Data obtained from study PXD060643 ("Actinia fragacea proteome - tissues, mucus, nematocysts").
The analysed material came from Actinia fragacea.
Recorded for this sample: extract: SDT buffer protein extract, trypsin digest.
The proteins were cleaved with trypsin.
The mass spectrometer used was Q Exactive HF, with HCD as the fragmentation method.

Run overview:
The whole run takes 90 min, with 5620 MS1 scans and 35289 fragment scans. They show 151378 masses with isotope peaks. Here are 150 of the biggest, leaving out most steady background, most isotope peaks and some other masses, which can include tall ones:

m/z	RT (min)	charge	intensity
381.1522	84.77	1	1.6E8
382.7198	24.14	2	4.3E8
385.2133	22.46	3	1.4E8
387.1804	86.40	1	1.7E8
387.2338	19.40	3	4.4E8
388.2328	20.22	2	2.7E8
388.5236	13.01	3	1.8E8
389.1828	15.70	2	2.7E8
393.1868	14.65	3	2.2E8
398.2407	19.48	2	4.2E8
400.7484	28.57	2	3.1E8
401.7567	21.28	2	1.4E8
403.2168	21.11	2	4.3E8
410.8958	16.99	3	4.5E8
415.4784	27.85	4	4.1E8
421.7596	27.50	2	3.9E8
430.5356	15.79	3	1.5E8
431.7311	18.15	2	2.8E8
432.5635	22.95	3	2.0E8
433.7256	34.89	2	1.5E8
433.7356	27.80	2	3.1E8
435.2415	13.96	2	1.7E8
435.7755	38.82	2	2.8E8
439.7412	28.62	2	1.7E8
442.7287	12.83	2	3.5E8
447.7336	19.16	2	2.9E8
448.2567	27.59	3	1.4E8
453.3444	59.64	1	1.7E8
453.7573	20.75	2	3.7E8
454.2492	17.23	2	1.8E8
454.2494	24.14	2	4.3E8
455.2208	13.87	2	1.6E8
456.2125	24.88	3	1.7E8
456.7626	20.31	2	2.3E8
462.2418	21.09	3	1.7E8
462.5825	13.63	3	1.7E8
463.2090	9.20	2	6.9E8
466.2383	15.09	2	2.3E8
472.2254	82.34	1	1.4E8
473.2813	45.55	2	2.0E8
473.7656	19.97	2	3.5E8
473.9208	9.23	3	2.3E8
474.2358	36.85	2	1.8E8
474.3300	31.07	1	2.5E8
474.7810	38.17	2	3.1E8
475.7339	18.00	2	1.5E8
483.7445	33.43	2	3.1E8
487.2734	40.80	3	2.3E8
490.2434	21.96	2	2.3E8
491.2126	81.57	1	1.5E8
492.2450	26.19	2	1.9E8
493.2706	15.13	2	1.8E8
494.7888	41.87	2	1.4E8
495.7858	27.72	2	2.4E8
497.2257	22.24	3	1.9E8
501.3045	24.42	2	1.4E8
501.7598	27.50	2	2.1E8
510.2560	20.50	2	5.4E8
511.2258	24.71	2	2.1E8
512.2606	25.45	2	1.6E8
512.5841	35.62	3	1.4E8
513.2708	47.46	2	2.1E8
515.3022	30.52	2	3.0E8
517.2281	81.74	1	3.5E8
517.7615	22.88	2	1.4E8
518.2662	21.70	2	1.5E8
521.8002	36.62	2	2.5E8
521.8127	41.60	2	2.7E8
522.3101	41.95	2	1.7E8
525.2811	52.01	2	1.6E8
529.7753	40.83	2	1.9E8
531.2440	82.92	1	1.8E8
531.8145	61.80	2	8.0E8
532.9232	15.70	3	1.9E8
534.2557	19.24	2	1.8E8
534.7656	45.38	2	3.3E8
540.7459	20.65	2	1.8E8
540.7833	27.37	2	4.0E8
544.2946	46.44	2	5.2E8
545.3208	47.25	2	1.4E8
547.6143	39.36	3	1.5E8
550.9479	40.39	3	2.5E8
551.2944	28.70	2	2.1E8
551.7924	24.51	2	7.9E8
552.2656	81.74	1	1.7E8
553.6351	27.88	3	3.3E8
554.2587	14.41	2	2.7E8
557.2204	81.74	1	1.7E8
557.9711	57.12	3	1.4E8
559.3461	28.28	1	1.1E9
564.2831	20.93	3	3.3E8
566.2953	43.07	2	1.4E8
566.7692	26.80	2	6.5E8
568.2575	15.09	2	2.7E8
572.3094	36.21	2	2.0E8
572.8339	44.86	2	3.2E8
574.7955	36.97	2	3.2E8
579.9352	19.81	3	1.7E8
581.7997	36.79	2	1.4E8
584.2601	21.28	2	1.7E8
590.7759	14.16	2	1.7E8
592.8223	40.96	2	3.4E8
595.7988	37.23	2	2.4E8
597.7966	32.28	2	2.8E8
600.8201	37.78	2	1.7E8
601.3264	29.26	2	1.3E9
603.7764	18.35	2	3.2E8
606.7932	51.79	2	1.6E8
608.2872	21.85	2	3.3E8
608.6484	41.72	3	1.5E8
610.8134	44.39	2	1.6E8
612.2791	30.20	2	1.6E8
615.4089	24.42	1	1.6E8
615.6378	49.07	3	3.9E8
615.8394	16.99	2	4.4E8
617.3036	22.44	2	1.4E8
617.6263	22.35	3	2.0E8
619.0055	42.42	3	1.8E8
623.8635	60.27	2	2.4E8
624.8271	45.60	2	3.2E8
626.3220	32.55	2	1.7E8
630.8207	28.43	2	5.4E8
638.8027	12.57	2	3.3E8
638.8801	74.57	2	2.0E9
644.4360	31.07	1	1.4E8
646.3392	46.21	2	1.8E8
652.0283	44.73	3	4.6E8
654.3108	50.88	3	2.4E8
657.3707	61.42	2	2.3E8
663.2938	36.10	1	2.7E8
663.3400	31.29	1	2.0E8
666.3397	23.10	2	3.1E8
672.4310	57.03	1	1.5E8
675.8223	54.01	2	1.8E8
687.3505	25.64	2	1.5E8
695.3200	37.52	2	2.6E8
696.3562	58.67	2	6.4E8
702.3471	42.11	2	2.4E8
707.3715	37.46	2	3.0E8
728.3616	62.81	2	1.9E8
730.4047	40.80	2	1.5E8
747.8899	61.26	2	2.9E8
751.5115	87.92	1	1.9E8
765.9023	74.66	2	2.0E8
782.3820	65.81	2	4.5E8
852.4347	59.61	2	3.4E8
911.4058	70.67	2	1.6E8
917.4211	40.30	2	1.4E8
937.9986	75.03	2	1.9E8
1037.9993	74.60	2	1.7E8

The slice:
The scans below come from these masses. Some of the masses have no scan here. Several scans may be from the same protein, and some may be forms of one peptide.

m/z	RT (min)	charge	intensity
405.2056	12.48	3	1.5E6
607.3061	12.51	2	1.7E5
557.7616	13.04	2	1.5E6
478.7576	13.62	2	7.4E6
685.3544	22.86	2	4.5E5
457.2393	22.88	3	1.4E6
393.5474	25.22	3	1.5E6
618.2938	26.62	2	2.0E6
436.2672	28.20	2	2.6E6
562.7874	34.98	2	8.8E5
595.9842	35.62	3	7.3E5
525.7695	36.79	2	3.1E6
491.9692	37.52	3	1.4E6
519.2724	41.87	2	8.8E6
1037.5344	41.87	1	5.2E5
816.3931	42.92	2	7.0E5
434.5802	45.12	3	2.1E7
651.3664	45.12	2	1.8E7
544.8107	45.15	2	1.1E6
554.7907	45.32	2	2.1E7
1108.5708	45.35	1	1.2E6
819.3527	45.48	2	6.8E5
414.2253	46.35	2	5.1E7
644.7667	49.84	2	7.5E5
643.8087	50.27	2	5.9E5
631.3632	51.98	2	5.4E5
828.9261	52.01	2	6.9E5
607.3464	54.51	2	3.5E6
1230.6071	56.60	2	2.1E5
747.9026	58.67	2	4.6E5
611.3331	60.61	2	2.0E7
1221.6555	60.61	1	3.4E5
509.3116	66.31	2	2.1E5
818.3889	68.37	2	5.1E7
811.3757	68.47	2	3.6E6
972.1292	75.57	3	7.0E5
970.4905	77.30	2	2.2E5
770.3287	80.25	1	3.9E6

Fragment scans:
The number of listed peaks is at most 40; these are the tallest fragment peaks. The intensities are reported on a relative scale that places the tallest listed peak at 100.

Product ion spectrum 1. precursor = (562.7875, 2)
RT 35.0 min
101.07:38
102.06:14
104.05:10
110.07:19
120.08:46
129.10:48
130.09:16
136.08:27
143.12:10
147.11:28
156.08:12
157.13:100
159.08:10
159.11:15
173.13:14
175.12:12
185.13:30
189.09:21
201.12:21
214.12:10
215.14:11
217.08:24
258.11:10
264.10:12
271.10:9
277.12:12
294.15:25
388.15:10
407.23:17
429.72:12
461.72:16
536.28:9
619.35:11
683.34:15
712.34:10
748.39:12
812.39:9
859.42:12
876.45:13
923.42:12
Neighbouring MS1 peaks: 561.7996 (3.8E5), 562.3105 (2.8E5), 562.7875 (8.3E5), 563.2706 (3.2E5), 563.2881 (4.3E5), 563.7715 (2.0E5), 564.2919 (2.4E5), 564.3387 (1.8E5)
Candidate peptides:
1) AIQEFEIM[Oxidation]K: high, 99%
Assigned peaks: 101.07: immonium Q; 102.06: immonium E; 104.05: immonium M; 120.08: immonium F; 129.10: y1-H2O; 130.09: y1-NH3; 147.11: y1; 157.13: a2; 185.13: b2; 258.11: int(QE); 277.12: y2-NH3; 294.15: y2; 407.23: y3; 461.72: y7-H2O^2; 536.28: y4; 619.35: y5-CH4SO; 683.34: y5; 748.39: y6-CH4SO; 812.39: y6; 876.45: y7-CH4SO; 923.42: y7-NH3

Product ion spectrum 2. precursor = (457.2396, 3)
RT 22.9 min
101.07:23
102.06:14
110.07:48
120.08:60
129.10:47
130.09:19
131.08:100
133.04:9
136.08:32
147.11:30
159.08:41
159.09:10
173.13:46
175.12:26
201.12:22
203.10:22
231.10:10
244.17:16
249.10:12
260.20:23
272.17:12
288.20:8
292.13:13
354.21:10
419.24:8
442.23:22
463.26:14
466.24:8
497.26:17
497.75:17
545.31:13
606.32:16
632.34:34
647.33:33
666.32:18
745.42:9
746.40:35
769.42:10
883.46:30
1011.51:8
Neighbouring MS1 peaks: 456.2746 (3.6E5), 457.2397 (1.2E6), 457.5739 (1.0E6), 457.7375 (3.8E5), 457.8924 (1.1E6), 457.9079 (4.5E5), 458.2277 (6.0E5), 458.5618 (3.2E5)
Candidate peptides:
1) SASLQHVNNMIR: high, 99%
Assigned peaks: 101.07: immonium Q; 110.07: immonium H; 131.08: a2; 159.08: b2; 173.13: int(SL-CO); 175.12: y1; 201.12: int(SL); 288.20: y2; 419.24: y3; 442.23: y7^2; 466.24: int(SLQH); 497.75: y8-NH3^2; 606.32: y10^2; 647.33: y5; 746.40: y6; 883.46: y7; 1011.51: y8

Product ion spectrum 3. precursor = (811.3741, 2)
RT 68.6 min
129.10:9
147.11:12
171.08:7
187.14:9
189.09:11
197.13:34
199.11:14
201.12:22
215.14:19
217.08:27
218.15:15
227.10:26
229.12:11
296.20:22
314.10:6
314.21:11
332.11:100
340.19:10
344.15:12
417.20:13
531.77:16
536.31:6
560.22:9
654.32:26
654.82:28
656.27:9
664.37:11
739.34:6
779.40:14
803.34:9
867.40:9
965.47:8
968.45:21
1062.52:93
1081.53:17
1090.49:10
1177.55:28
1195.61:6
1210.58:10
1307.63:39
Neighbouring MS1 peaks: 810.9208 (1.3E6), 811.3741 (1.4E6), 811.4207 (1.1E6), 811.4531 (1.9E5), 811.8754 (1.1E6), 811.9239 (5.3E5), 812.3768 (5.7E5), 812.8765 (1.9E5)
Candidate peptides:
1) TDDIDPWDQEFLK: high, 99%
Assigned peaks: 129.10: y1-H2O; 147.11: y1; 189.09: a2; 201.12: int(DI-CO); 217.08: b2; 229.12: int(DI); 314.10: b3-H2O; 332.11: b3; 344.15: int(DDI); 531.77: y8^2; 536.31: y4; 560.22: b5; 656.27: int(PWDQE); 664.37: y5; 779.40: y6; 803.34: int(PWDQEF); 965.47: y7; 1062.52: y8; 1177.55: y9

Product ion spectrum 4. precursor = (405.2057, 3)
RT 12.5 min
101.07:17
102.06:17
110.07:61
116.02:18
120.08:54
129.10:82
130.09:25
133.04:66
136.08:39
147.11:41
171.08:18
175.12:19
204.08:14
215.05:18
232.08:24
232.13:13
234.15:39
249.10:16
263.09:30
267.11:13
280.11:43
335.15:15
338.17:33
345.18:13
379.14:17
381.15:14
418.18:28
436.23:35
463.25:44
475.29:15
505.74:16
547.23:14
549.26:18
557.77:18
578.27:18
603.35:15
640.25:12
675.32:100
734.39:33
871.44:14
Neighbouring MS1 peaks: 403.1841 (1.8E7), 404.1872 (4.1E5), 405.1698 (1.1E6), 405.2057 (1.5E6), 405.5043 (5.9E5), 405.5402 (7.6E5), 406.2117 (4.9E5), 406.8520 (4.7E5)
Candidate peptides:
1) VNEHMQLQSK: high, 99%
Assigned peaks: 101.07: immonium Q; 102.06: immonium E; 110.07: immonium H; 129.10: y1-H2O; 130.09: y1-NH3; 147.11: y1; 234.15: y2; 345.18: y3-NH3; 381.15: int(NEH); 436.23: y7^2; 475.29: y4; 549.26: y9-NH3^2; 557.77: y9^2; 603.35: y5; 734.39: y6; 871.44: y7

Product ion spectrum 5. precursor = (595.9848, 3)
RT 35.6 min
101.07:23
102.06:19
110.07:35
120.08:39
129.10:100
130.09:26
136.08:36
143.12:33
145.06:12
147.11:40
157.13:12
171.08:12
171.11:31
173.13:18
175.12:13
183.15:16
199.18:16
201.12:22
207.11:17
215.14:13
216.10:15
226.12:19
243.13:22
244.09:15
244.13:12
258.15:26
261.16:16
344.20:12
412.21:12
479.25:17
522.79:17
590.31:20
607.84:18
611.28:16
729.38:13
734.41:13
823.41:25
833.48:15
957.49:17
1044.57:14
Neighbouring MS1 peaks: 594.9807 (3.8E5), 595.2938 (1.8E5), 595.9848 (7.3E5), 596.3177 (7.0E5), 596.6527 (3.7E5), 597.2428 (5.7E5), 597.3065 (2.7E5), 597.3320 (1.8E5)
Candidate peptides:
1) QSLNEGLGQDKLELNK: fairly high, 90%
Assigned peaks: 101.07: a1; 102.06: immonium E; 129.10: y1-H2O; 130.09: y1-NH3; 147.11: y1; 216.10: b2; 244.13: y2-NH3; 261.16: y2; 522.79: y9^2; 590.31: precursor-NH3^3; 607.84: y11^2; 611.28: b6-H2O; 729.38: y13^2; 1044.57: y9

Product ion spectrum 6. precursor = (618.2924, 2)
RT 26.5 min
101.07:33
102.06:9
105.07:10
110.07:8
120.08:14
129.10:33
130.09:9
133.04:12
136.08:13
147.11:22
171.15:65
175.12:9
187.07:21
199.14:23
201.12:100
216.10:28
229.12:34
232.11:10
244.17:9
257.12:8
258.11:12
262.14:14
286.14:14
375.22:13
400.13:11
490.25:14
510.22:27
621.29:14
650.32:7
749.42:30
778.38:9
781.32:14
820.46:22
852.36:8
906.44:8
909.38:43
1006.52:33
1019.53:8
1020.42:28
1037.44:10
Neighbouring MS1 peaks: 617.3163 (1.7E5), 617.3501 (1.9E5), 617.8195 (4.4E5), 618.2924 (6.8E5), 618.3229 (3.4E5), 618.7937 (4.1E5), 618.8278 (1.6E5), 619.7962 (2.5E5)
Candidate peptides:
1) VVQGAC[Carbamidomethyl]MDLDK: high, 99%
Assigned peaks: 101.07: immonium Q; 129.10: y1-H2O; 130.09: y1-NH3; 133.04: immonium C(cam); 147.11: y1; 171.15: a2; 199.14: b2; 257.12: int(QGA); 262.14: y2; 375.22: y3; 490.25: y4; 510.22: y9-H2O^2; 621.29: y5; 781.32: y6; 852.36: y7; 909.38: y8; 1020.42: y9-NH3; 1037.44: y9
Likely also present: DLGEAPEFTKK, charge 2, m/z 617.82; its peaks: 229.12: b2; 286.14: b3; 749.42: y6; 820.46: y7; 1006.52: y9

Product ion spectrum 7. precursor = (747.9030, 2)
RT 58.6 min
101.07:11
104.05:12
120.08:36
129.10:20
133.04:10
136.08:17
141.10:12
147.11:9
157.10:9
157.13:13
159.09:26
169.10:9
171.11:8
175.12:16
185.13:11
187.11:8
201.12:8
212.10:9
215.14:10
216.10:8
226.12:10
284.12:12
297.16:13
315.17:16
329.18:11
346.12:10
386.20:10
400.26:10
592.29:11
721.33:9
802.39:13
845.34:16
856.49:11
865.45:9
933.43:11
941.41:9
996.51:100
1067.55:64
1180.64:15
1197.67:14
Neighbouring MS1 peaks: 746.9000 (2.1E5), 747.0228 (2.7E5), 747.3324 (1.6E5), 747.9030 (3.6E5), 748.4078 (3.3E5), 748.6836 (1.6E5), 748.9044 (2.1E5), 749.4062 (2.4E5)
Candidate peptides:
1) VGSAIAPYVVFSER: fairly high, 90%
Assigned peaks: 120.08: immonium F; 129.10: a2; 136.08: immonium Y; 141.10: int(AP-CO); 157.10: b2; 157.13: int(AI-CO); 169.10: int(AP); 175.12: y1; 185.13: int(AI); 216.10: int(GSA); 226.12: b3-H2O; 297.16: b4-H2O; 315.17: b4; 329.18: int(GSAI); 996.51: y8; 1067.55: y9; 1180.64: y10

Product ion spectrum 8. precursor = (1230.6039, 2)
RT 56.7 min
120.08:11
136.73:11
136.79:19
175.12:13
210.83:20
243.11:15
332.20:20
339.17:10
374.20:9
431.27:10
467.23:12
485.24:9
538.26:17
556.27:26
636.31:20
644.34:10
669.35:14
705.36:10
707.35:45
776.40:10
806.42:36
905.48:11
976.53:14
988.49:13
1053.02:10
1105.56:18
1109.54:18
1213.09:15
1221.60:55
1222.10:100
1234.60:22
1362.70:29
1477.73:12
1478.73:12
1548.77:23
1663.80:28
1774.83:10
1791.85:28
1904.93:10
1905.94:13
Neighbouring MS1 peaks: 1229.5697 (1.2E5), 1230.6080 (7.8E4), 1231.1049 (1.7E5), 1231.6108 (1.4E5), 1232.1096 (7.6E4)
Candidate peptides:
1) ELNQALQDADKEEAVVASC[Carbamidomethyl]TLR: high, 99%
Assigned peaks: 175.12: y1; 243.11: int(NQ); 339.17: b3-H2O; 467.23: b4-H2O; 485.24: b4; 538.26: b5-H2O; 556.27: b5; 636.31: y5; 669.35: b6; 707.35: y6; 806.42: y7; 905.48: y8; 976.53: y9; 988.49: y18^2; 1105.56: y10; 1109.54: y20^2; 1221.60: precursor-H2O^2; 1222.10: precursor-NH3^2; 1234.60: y11; 1362.70: y12; 1477.73: y13; 1478.73: y13+i; 1548.77: y14; 1663.80: y15; 1774.83: y16-NH3; 1791.85: y16; 1904.93: y17; 1905.94: y17+i

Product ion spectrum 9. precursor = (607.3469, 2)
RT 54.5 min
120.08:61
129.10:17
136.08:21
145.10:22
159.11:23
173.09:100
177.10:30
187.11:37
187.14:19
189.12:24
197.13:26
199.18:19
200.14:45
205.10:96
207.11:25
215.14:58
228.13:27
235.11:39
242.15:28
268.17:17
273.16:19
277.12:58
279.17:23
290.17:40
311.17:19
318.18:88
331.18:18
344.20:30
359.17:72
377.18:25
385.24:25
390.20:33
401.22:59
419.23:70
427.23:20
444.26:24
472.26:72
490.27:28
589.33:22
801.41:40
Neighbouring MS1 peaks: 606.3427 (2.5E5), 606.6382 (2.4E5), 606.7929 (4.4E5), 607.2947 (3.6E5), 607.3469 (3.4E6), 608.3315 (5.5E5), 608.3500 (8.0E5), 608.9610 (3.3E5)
Candidate peptides:
1) SVLIDSLDVPR: low, 55%
Assigned peaks: 159.11: a2; 187.11: b2; 801.41: y7

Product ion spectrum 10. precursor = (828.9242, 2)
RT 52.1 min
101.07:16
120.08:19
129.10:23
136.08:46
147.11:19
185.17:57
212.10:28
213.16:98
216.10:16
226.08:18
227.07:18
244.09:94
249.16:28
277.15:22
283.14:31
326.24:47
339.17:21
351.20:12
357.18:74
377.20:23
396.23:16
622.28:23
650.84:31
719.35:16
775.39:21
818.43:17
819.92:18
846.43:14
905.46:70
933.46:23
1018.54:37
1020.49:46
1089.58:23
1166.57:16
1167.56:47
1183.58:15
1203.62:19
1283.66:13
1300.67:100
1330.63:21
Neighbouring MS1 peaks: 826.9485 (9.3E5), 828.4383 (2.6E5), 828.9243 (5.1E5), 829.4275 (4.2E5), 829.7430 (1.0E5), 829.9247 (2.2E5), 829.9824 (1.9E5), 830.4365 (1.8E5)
Candidate peptides:
1) QDLPNALSVNDITEK: high, 99%
Assigned peaks: 101.07: a1; 129.10: y1-H2O; 147.11: y1; 212.10: int(PN); 216.10: a2; 226.08: b2-H2O; 227.07: b2-NH3; 244.09: b2; 283.14: int(PNA); 339.17: b3-H2O; 357.18: b3; 377.20: y3; 396.23: int(LPNA); 622.28: b6-NH3; 650.84: y12^2; 719.35: y6; 818.43: y7; 819.92: precursor-H2O^2; 905.46: y8; 1018.54: y9; 1089.58: y10; 1167.56: b11; 1203.62: y11; 1283.66: y12-NH3; 1300.67: y12
Likely also present: IVLYFSSASGNQEIK, charge 2, m/z 828.44; its peaks: 213.16: b2; 326.24: b3; 775.39: y7; 846.43: y8; 933.46: y9; 1020.49: y10; 1330.63: y12

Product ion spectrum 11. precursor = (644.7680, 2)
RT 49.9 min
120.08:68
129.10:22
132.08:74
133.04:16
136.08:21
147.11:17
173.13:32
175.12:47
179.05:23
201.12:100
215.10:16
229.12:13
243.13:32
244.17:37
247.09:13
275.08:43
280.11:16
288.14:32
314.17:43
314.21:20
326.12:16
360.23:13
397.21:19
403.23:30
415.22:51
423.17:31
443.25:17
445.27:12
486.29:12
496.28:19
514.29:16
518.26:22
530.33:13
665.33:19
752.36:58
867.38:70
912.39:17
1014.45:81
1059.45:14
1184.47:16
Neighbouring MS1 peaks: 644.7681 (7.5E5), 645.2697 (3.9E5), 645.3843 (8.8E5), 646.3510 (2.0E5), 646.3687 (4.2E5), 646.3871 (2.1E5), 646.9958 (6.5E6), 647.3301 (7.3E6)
Candidate peptides:
1) NC[Carbamidomethyl]FDSFDLDR: high, 99%
Assigned peaks: 120.08: immonium F; 133.04: immonium C(cam); 175.12: y1; 247.09: a2; 275.08: b2; 403.23: y3; 518.26: y4; 665.33: y5; 752.36: y6; 867.38: y7; 1014.45: y8

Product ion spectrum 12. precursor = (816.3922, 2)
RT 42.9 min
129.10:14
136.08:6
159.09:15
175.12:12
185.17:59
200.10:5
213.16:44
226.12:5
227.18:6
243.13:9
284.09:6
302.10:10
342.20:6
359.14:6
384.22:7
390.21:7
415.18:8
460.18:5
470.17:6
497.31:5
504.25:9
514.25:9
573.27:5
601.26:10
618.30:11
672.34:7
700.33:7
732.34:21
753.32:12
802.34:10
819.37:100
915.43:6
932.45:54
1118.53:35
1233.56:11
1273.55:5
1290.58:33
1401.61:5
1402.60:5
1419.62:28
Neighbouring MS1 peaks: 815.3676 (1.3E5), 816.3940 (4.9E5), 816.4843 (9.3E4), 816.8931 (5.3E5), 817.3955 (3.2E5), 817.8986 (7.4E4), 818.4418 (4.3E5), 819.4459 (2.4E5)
Candidate peptides:
1) VLEGDWLSNNNSQR: high, 99%
Assigned peaks: 159.09: immonium W; 175.12: y1; 185.17: a2; 213.16: b2; 243.13: int(LE); 284.09: int(EGD-H2O); 302.10: int(EGD); 342.20: b3; 359.14: int(GDW); 390.21: y3; 415.18: int(LEGD); 504.25: y4; 514.25: b5; 601.26: y5-NH3; 618.30: y5; 672.34: a6; 700.33: b6; 732.34: y6; 802.34: y7-NH3; 819.37: y7; 915.43: y8-NH3; 932.45: y8; 1118.53: y9; 1233.56: y10; 1273.55: y11-NH3; 1290.58: y11; 1401.61: y12-H2O; 1402.60: y12-NH3; 1419.62: y12

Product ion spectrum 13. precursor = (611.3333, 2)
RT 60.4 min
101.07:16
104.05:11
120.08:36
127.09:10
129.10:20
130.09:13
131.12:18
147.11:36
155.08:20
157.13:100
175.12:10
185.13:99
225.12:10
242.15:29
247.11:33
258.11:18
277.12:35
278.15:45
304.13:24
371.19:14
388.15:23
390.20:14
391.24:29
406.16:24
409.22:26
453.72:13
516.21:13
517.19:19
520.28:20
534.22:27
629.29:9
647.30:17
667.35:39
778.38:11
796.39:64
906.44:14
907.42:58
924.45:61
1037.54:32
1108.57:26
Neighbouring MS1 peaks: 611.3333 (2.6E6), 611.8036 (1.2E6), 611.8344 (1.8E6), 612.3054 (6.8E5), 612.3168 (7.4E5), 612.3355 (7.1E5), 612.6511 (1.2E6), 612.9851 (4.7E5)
Candidate peptides:
1) LAIQEFEIMK: high, 99%
Assigned peaks: 101.07: immonium Q; 104.05: immonium M; 120.08: immonium F; 129.10: y1-H2O; 130.09: y1-NH3; 147.11: y1; 157.13: a2; 185.13: b2; 242.15: int(IQ); 258.11: int(QE); 277.12: int(EF); 278.15: y2; 371.19: int(IQE); 388.15: int(EFE-H2O); 390.20: int(FEI); 391.24: y3; 406.16: int(EFE); 453.72: y7-H2O^2; 520.28: y4; 534.22: int(QEFE); 667.35: y5; 778.38: y6-H2O; 796.39: y6; 906.44: y7-H2O; 907.42: y7-NH3; 924.45: y7; 1037.54: y8; 1108.57: y9

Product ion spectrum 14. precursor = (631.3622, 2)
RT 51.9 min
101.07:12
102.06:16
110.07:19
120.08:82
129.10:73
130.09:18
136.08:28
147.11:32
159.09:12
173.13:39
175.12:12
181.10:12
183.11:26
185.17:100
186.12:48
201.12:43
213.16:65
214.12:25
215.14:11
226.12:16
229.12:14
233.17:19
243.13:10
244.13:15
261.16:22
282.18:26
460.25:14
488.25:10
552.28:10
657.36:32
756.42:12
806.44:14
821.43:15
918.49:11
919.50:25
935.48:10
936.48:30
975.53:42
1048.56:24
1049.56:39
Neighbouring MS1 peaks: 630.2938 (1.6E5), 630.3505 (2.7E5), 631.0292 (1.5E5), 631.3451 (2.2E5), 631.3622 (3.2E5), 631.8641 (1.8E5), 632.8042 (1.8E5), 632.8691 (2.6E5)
Candidate peptides:
1) VIISTTSWIGGK: fairly high, 90%
Assigned peaks: 129.10: y1-H2O; 130.09: y1-NH3; 147.11: y1; 159.09: immonium W; 185.17: a2; 186.12: y2-H2O; 213.16: b2; 244.13: y3-NH3; 261.16: y3; 488.25: int(TSWI); 936.48: y9; 1049.56: y10

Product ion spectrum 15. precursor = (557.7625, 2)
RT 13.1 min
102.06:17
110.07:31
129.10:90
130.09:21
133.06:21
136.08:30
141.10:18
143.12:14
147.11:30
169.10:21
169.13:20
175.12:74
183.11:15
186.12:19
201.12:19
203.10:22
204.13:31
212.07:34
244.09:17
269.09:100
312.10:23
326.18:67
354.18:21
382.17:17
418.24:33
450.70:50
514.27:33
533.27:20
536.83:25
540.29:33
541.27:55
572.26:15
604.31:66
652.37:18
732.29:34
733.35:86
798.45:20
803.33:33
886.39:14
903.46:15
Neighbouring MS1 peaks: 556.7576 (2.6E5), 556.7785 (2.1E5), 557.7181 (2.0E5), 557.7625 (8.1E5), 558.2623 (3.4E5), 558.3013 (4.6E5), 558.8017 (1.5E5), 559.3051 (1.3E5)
Candidate peptides: unassigned

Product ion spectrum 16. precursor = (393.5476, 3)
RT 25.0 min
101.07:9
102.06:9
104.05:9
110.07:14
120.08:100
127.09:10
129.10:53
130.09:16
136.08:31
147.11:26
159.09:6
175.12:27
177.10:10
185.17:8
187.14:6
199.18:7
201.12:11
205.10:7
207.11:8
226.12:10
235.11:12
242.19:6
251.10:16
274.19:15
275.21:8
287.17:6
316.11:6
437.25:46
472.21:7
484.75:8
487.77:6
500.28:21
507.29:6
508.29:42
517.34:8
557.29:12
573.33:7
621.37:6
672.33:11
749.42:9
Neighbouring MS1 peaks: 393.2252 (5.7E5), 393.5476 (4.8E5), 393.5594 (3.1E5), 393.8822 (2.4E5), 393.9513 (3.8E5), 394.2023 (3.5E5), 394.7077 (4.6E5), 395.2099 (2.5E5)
Candidate peptides:
1) FGPQTMELKK: high, 99%
Assigned peaks: 101.07: immonium Q; 102.06: immonium E; 104.05: immonium M; 120.08: immonium F; 129.10: y1-H2O; 130.09: y1-NH3; 147.11: y1; 177.10: a2; 205.10: b2; 275.21: y2; 487.77: y8^2; 517.34: y4; 749.42: y6

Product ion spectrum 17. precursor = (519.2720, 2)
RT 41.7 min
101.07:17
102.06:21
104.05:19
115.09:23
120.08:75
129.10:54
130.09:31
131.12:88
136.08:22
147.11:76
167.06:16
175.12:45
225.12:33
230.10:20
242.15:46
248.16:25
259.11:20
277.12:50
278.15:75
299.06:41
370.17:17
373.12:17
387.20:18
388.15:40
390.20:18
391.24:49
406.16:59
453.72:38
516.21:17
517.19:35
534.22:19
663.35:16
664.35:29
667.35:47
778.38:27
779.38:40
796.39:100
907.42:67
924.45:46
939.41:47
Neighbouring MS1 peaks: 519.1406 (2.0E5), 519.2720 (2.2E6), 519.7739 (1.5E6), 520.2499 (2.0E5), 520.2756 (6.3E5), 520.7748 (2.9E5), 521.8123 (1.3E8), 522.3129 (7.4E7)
Relative to scan 13, the neutral mass is about 184.12 Da lighter. The peaks in common include that scan's y1, y2, y3, y5, y6 and y7.
Candidate peptides:
1) IQEFEIMK: high, 99%
Assigned peaks: 101.07: immonium Q; 102.06: immonium E; 104.05: immonium M; 120.08: immonium F; 129.10: y1-H2O; 130.09: y1-NH3; 147.11: y1; 225.12: b2-NH3; 242.15: b2; 259.11: int(EF-H2O); 277.12: int(EF); 278.15: y2; 388.15: int(EFE-H2O); 390.20: int(FEI); 391.24: y3; 406.16: int(EFE); 453.72: y7-H2O^2; 534.22: int(QEFE); 667.35: y5; 778.38: y6-H2O; 796.39: y6; 907.42: y7-NH3; 924.45: y7

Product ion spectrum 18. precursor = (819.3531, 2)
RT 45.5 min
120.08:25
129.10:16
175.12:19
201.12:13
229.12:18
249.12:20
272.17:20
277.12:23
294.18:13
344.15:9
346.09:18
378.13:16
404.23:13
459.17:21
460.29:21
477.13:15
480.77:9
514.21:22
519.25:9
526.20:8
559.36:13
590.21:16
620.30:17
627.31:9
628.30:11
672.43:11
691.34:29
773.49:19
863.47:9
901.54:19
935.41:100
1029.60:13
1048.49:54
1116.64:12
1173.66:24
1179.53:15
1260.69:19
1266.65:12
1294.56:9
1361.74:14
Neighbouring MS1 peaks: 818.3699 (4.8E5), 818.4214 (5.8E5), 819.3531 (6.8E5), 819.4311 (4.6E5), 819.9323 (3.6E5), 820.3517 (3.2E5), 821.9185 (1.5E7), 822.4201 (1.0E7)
Candidate peptides:
1) LDDDMIDEATDQTR: high, 99%
Assigned peaks: 175.12: y1; 201.12: a2; 229.12: b2; 344.15: b3; 346.09: int(DDD); 404.23: y3; 459.17: b4; 477.13: int(DDDM); 519.25: y4; 590.21: b5; 620.30: y5; 691.34: y6; 935.41: y8; 1048.49: y9; 1179.53: y10; 1294.56: y11

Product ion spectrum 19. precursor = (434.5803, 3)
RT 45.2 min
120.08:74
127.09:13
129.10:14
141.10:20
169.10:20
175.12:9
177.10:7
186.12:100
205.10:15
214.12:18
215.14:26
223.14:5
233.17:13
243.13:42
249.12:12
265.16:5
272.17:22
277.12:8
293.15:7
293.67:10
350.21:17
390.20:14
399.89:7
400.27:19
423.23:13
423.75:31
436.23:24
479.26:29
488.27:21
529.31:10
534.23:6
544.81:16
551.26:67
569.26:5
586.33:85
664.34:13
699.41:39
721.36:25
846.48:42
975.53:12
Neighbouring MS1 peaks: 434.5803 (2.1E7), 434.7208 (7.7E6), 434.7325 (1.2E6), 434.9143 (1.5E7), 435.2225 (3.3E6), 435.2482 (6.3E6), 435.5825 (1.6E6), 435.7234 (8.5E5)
Candidate peptides:
1) NVLEFLGEKPR: high, 99%
Assigned peaks: 120.08: immonium F; 175.12: y1; 186.12: a2; 214.12: b2; 215.14: int(LE-CO); 243.13: int(LE); 249.12: int(EF-CO); 265.16: y4^2; 272.17: y2; 277.12: int(EF); 293.67: y5^2; 350.21: y6^2; 390.20: int(LEF); 400.27: y3; 423.75: y7^2; 479.26: y8-H2O^2; 488.27: y8^2; 529.31: y4; 544.81: y9^2; 586.33: y5; 699.41: y6; 846.48: y7; 975.53: y8

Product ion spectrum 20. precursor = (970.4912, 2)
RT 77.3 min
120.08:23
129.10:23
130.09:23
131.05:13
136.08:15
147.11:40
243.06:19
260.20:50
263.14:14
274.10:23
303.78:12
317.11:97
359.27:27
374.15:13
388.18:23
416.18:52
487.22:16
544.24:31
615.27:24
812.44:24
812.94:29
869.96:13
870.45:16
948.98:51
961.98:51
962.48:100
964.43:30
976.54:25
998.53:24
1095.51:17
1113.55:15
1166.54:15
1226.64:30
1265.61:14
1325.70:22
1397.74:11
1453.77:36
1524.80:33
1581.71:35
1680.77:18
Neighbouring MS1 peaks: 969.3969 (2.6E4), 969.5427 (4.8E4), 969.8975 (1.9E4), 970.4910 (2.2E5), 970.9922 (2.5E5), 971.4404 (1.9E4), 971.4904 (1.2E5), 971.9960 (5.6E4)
Candidate peptides: no confident match

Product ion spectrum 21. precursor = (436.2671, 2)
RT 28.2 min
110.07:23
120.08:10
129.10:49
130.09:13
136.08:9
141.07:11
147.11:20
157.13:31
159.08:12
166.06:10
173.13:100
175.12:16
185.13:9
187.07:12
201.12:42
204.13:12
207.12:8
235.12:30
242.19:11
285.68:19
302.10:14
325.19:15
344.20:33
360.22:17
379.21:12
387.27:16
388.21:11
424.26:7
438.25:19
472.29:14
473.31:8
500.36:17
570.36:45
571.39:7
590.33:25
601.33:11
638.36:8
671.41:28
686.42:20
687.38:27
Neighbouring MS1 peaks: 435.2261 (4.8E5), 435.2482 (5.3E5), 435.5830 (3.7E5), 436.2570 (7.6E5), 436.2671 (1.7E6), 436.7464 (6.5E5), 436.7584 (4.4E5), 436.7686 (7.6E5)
Candidate peptides:
1) SLTPINVK: high, 99%
Assigned peaks: 129.10: y1-H2O; 130.09: y1-NH3; 147.11: y1; 173.13: a2; 201.12: b2; 285.68: y5^2; 325.19: int(PIN); 360.22: y3; 424.26: int(PINV); 473.31: y4; 570.36: y5; 671.41: y6

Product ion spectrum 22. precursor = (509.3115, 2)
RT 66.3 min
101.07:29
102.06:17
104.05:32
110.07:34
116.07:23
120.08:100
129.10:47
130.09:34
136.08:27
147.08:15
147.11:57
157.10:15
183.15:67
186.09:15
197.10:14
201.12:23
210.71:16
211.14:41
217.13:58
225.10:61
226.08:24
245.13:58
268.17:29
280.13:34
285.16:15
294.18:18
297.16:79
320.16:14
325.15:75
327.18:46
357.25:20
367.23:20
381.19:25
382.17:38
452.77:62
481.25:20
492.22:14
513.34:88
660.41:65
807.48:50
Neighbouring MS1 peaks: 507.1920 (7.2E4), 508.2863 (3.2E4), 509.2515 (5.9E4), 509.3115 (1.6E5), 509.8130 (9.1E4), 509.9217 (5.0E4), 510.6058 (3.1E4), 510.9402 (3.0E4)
Candidate peptides:
1) LPFFPGLVK: high, 99%
Assigned peaks: 120.08: immonium F; 129.10: y1-H2O; 130.09: y1-NH3; 147.11: y1; 183.15: a2; 211.14: b2; 268.17: int(PGL); 367.23: int(PGLV); 452.77: y8^2; 513.34: y5; 660.41: y6; 807.48: y7

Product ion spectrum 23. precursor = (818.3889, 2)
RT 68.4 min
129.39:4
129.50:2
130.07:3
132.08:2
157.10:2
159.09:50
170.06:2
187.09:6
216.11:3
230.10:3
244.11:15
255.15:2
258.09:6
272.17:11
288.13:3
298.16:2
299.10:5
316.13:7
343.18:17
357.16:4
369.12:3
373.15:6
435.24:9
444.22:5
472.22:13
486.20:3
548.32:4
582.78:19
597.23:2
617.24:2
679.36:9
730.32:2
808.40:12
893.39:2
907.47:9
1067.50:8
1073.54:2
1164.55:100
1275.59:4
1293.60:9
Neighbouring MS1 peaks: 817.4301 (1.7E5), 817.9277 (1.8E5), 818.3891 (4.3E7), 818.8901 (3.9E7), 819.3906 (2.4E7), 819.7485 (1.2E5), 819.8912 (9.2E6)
Candidate peptides: no reliable match

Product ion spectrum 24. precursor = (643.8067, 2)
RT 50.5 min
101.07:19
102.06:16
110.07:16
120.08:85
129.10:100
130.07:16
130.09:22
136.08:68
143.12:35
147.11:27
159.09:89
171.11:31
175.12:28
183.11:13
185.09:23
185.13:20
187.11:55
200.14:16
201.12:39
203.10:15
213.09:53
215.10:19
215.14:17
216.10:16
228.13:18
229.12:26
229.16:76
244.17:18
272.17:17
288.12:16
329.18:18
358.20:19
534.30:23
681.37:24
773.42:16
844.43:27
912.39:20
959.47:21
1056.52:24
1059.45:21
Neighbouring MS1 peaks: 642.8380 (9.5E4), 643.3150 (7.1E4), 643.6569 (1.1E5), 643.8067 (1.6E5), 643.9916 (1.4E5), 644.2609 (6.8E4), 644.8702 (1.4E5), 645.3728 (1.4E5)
Candidate peptides:
1) ETPDYFYVPR: high, 99%
Assigned peaks: 102.06: a1; 120.08: immonium F; 136.08: immonium Y; 175.12: y1; 203.10: a2; 213.09: b2-H2O; 272.17: y2; 534.30: y4; 681.37: y5; 844.43: y6; 959.47: y7; 1056.52: y8

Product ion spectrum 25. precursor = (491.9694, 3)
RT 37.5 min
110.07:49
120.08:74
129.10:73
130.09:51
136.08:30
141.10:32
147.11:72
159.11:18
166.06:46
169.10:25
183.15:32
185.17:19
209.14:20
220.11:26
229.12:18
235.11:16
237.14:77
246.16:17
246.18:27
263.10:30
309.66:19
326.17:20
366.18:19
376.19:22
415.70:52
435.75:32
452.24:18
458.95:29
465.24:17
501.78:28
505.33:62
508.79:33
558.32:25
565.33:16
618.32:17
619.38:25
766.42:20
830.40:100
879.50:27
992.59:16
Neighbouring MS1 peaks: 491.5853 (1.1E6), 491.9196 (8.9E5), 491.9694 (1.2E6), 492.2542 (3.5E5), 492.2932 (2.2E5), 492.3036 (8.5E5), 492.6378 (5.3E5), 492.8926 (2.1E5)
Candidate peptides:
1) VHLDVRPANILVK: high, 99%
Assigned peaks: 110.07: immonium H; 129.10: y1-H2O; 130.09: y1-NH3; 147.11: y1; 209.14: a2; 237.14: b2; 246.18: y2; 366.18: int(HLD); 435.75: b8-H2O^2; 458.95: y12^3; 465.24: b4; 501.78: b9^2; 505.33: y9^2; 558.32: b10^2; 619.38: y11^2

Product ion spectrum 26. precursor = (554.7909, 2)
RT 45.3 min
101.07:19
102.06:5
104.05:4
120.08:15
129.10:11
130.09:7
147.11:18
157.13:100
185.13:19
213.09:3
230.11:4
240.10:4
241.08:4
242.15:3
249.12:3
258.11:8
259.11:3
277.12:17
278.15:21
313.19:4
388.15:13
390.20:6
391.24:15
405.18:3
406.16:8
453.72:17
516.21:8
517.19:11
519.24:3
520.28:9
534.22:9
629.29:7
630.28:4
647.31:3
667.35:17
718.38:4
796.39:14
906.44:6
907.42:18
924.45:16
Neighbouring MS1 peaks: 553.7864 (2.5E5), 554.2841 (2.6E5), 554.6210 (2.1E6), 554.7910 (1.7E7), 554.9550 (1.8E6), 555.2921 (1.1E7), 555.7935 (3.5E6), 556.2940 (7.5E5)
Against scan 1, this peptide measures about 15.99 Da lighter. The peaks in common include scan 1's b2 and y1. Moved by the same mass: that scan's y2 to 278.15, y3 to 391.24, y4 to 520.28, y5 to 667.35, y6 to 796.39.
Candidate peptides:
1) AIQEFEIMK: high, 99%
Assigned peaks: 101.07: immonium Q; 102.06: immonium E; 104.05: immonium M; 120.08: immonium F; 129.10: y1-H2O; 130.09: y1-NH3; 147.11: y1; 157.13: a2; 185.13: b2; 230.11: int(QE-CO); 240.10: int(QE-H2O); 242.15: int(IQ); 249.12: int(EF-CO); 258.11: int(QE); 259.11: int(EF-H2O); 277.12: int(EF); 278.15: y2; 313.19: b3; 388.15: int(EFE-H2O); 390.20: int(FEI); 391.24: y3; 405.18: int(QEF); 406.16: int(EFE); 453.72: y7-H2O^2; 519.24: int(EFEI); 520.28: y4; 534.22: int(QEFE); 667.35: y5; 796.39: y6; 906.44: y7-H2O; 907.42: y7-NH3; 924.45: y7

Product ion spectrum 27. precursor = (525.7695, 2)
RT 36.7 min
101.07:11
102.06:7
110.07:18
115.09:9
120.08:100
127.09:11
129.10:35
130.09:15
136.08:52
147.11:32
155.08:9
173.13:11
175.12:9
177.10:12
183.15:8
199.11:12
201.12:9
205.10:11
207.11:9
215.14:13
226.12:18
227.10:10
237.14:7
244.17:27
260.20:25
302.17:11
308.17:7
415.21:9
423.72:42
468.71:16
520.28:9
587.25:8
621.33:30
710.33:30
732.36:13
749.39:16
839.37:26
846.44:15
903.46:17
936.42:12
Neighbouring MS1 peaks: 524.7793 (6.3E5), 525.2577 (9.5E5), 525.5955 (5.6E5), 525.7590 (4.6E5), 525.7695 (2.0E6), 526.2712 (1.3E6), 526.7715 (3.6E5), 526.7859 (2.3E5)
Compared with scan 16, this peptide measures about 128.10 Da lighter. Recurring here: that scan's b2 and y1. Shifted by that mass, divided by the ion's charge: that scan's y6 to 621.33 (y5 here), y8^2 to 423.72 (y7^2 here).
Candidate peptides:
1) FGPQTMELK: high, 99%
Assigned peaks: 101.07: immonium Q; 102.06: immonium E; 120.08: immonium F; 127.09: int(GP-CO); 129.10: y1-H2O; 130.09: y1-NH3; 147.11: y1; 155.08: int(GP); 177.10: a2; 205.10: b2; 226.12: int(PQ); 260.20: y2; 415.21: y7-NH3^2; 423.72: y7^2; 520.28: y4; 587.25: int(PQTME); 621.33: y5; 732.36: y6-NH3; 749.39: y6; 846.44: y7; 903.46: y8

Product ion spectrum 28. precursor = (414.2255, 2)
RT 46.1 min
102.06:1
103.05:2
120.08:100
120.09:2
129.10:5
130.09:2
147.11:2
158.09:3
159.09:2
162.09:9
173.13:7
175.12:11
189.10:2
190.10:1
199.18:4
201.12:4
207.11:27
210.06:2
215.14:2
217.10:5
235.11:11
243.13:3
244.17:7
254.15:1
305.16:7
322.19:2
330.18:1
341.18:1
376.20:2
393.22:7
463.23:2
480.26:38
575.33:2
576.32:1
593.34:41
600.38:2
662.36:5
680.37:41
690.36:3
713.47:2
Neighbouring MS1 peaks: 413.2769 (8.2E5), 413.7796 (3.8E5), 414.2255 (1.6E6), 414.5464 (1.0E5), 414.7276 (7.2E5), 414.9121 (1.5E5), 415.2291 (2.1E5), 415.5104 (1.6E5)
Candidate peptides: unassigned

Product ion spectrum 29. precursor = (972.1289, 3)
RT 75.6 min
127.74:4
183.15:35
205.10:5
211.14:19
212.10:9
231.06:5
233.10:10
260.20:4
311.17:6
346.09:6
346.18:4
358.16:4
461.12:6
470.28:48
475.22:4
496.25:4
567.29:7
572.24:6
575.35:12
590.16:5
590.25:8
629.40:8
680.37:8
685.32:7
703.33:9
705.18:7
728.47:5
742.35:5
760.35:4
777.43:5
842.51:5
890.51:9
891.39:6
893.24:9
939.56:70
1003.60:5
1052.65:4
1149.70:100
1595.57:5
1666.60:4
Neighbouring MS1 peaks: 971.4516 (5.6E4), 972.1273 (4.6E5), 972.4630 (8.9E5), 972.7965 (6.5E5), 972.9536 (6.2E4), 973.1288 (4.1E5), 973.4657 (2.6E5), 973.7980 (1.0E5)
Candidate peptides:
1) TMLEDLGMDEDDDDAVPLPNVNAAILK: high, 99%
Assigned peaks: 183.15: int(PL-CO); 205.10: a2; 211.14: int(PL); 212.10: int(PN); 231.06: int(DD); 233.10: b2; 260.20: y2; 311.17: int(PNV); 346.09: int(DDD); 346.18: b3; 358.16: int(LED); 461.12: int(DDDD); 470.28: y9^2; 475.22: b4; 496.25: int(PNVNA); 567.29: int(PNVNAA); 572.24: b5-H2O; 575.35: y11^2; 590.25: b5; 629.40: y6; 685.32: b6-H2O; 703.33: b6; 728.47: y7; 742.35: b7-H2O; 760.35: b7; 842.51: y8; 891.39: b8; 939.56: y9; 1052.65: y10; 1149.70: y11; 1595.57: b14; 1666.60: b15

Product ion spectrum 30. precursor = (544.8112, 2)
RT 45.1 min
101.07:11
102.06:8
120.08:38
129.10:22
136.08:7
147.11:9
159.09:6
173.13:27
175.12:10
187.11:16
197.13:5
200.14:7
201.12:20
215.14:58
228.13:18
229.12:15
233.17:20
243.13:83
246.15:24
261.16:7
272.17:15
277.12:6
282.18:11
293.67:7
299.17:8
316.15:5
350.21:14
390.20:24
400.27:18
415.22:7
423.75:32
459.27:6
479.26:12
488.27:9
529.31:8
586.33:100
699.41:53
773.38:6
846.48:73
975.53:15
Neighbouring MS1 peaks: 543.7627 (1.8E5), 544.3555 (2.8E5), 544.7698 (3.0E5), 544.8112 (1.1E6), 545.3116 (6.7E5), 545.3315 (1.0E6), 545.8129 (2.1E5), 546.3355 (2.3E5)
Against scan 19, the neutral mass is about 213.11 Da lighter. The two peak together, so the shorter may have broken off the longer in the ion source. Shared peaks include scan 19's y5, y5^2, y6, y6^2, y7, y7^2, y8 and y8^2.
Candidate peptides:
1) LEFLGEKPR: high, 99%
Assigned peaks: 102.06: immonium E; 120.08: immonium F; 175.12: y1; 215.14: a2; 233.17: int(FL-CO); 243.13: b2; 261.16: int(FL); 272.17: y2; 277.12: int(EF); 293.67: y5^2; 350.21: y6^2; 390.20: b3; 400.27: y3; 423.75: y7^2; 479.26: y8-H2O^2; 488.27: y8^2; 529.31: y4; 586.33: y5; 699.41: y6; 846.48: y7; 975.53: y8

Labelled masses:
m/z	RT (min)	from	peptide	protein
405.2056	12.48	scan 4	VNEHMQLQSK	Rootletin-like isoform X2 (A0A6P8HLA1)
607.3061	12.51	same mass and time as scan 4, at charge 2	VNEHMQLQSK	Rootletin-like isoform X2 (A0A6P8HLA1)
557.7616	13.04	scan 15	unknown	-
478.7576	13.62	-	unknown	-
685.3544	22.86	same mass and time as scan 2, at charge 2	SASLQHVNNMIR	Rootletin-like isoform X2 (A0A6P8HLA1)
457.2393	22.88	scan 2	SASLQHVNNMIR	Rootletin-like isoform X2 (A0A6P8HLA1)
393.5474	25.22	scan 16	FGPQTMELKK	Death-associated protein kinase 3-like (A0A6P8H5A6)
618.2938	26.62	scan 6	VVQGAC[Carbamidomethyl]MDLDK	Rootletin-like isoform X2 (A0A6P8HLA1)
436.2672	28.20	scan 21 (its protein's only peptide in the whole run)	SLTPINVK	Uncharacterized protein LOC116292008 (A0A6P8HGX7) (rests on one peptide)
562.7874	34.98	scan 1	AIQEFEIM[Oxidation]K	Death-associated protein kinase 3-like (A0A6P8H5A6)
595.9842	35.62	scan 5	QSLNEGLGQDKLELNK	Rootletin-like isoform X2 (A0A6P8HLA1)
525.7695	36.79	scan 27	FGPQTMELK	Death-associated protein kinase 3-like (A0A6P8H5A6)
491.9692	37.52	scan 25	VHLDVRPANILVK	Death-associated protein kinase 3-like (A0A6P8H5A6)
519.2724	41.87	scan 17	IQEFEIMK	Death-associated protein kinase 3-like (A0A6P8H5A6)
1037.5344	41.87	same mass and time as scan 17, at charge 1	IQEFEIMK	Death-associated protein kinase 3-like (A0A6P8H5A6)
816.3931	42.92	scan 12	VLEGDWLSNNNSQR	Death-associated protein kinase 3-like (A0A6P8H5A6)
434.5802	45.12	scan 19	NVLEFLGEKPR	Death-associated protein kinase 3-like (A0A6P8H5A6)
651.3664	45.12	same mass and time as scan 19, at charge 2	NVLEFLGEKPR	Death-associated protein kinase 3-like (A0A6P8H5A6)
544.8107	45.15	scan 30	LEFLGEKPR	Death-associated protein kinase 3-like (A0A6P8H5A6)
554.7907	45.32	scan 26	AIQEFEIMK	Death-associated protein kinase 3-like (A0A6P8H5A6)
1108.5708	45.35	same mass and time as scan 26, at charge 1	AIQEFEIMK	Death-associated protein kinase 3-like (A0A6P8H5A6)
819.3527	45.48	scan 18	LDDDMIDEATDQTR	Uncharacterized protein LOC116290833 (A0A6P8HMD4)
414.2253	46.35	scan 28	unknown	-
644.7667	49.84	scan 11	NC[Carbamidomethyl]FDSFDLDR	Peflin (A0A6P8I7V8)
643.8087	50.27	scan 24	ETPDYFYVPR	Uncharacterized protein LOC116290833 (A0A6P8HMD4)
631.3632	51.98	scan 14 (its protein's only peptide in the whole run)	VIISTTSWIGGK	Cell cycle control protein 50A-like isoform X1 (A0A6P8I0U1) (rests on one peptide)
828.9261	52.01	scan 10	QDLPNALSVNDITEK	ADP-ribosylation factor (A0A6P8IYZ8)
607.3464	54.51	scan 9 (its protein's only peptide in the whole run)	SVLIDSLDVPR (uncertain)	Uncharacterized protein LOC116304430 (A0A6P8ISY6), if the peptide is right (rests on one peptide)
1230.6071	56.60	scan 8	ELNQALQDADKEEAVVASC[Carbamidomethyl]TLR	Death-associated protein kinase 3-like (A0A6P8H5A6)
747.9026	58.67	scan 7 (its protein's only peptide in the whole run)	VGSAIAPYVVFSER	Organic cation transporter protein-like (A0A6P8IU25) (rests on one peptide)
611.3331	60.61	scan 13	LAIQEFEIMK	Death-associated protein kinase 3-like (A0A6P8H5A6)
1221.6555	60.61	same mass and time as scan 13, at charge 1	LAIQEFEIMK	Death-associated protein kinase 3-like (A0A6P8H5A6)
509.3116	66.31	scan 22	LPFFPGLVK	Nucleoside diphosphate kinase (A0A6P8IAB7)
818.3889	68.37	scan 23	unknown	-
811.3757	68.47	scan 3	TDDIDPWDQEFLK	S-phase kinase-associated protein 1 (A0A6P8I1V0)
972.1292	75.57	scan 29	TMLEDLGMDEDDDDAVPLPNVNAAILK	S-phase kinase-associated protein 1 (A0A6P8I1V0)
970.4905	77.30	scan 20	unknown	-
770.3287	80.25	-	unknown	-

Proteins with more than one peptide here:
- Scans 1, 8, 12, 13, 16, 17, 19, 25, 26, 27 and 30: 10 peptides of Death-associated protein kinase 3-like (LOC116288077, A0A6P8H5A6, Actinia tenebrosa). These scans cover residues 9-18, 65-74, 105-115, 141-153, 271-284 and 297-318 of its 333 residues.
- Scans 2, 4, 5 and 6: 4 peptides of Rootletin-like isoform X2 (LOC116290534, A0A6P8HLA1, Actinia tenebrosa). These scans cover residues 256-267, 354-364, 395-404 and 771-786 of its 2150 residues.
- Scans 3 and 29: 2 peptides of S-phase kinase-associated protein 1 (LOC116297636, A0A6P8I1V0, Actinia tenebrosa). These scans cover residues 29-55 and 81-93 of its 162 residues.
- Scans 18 and 24: 2 peptides of Uncharacterized protein LOC116290833 (LOC116290833, A0A6P8HMD4, Actinia tenebrosa). These scans cover residues 350-359 and 401-414 of its 769 residues.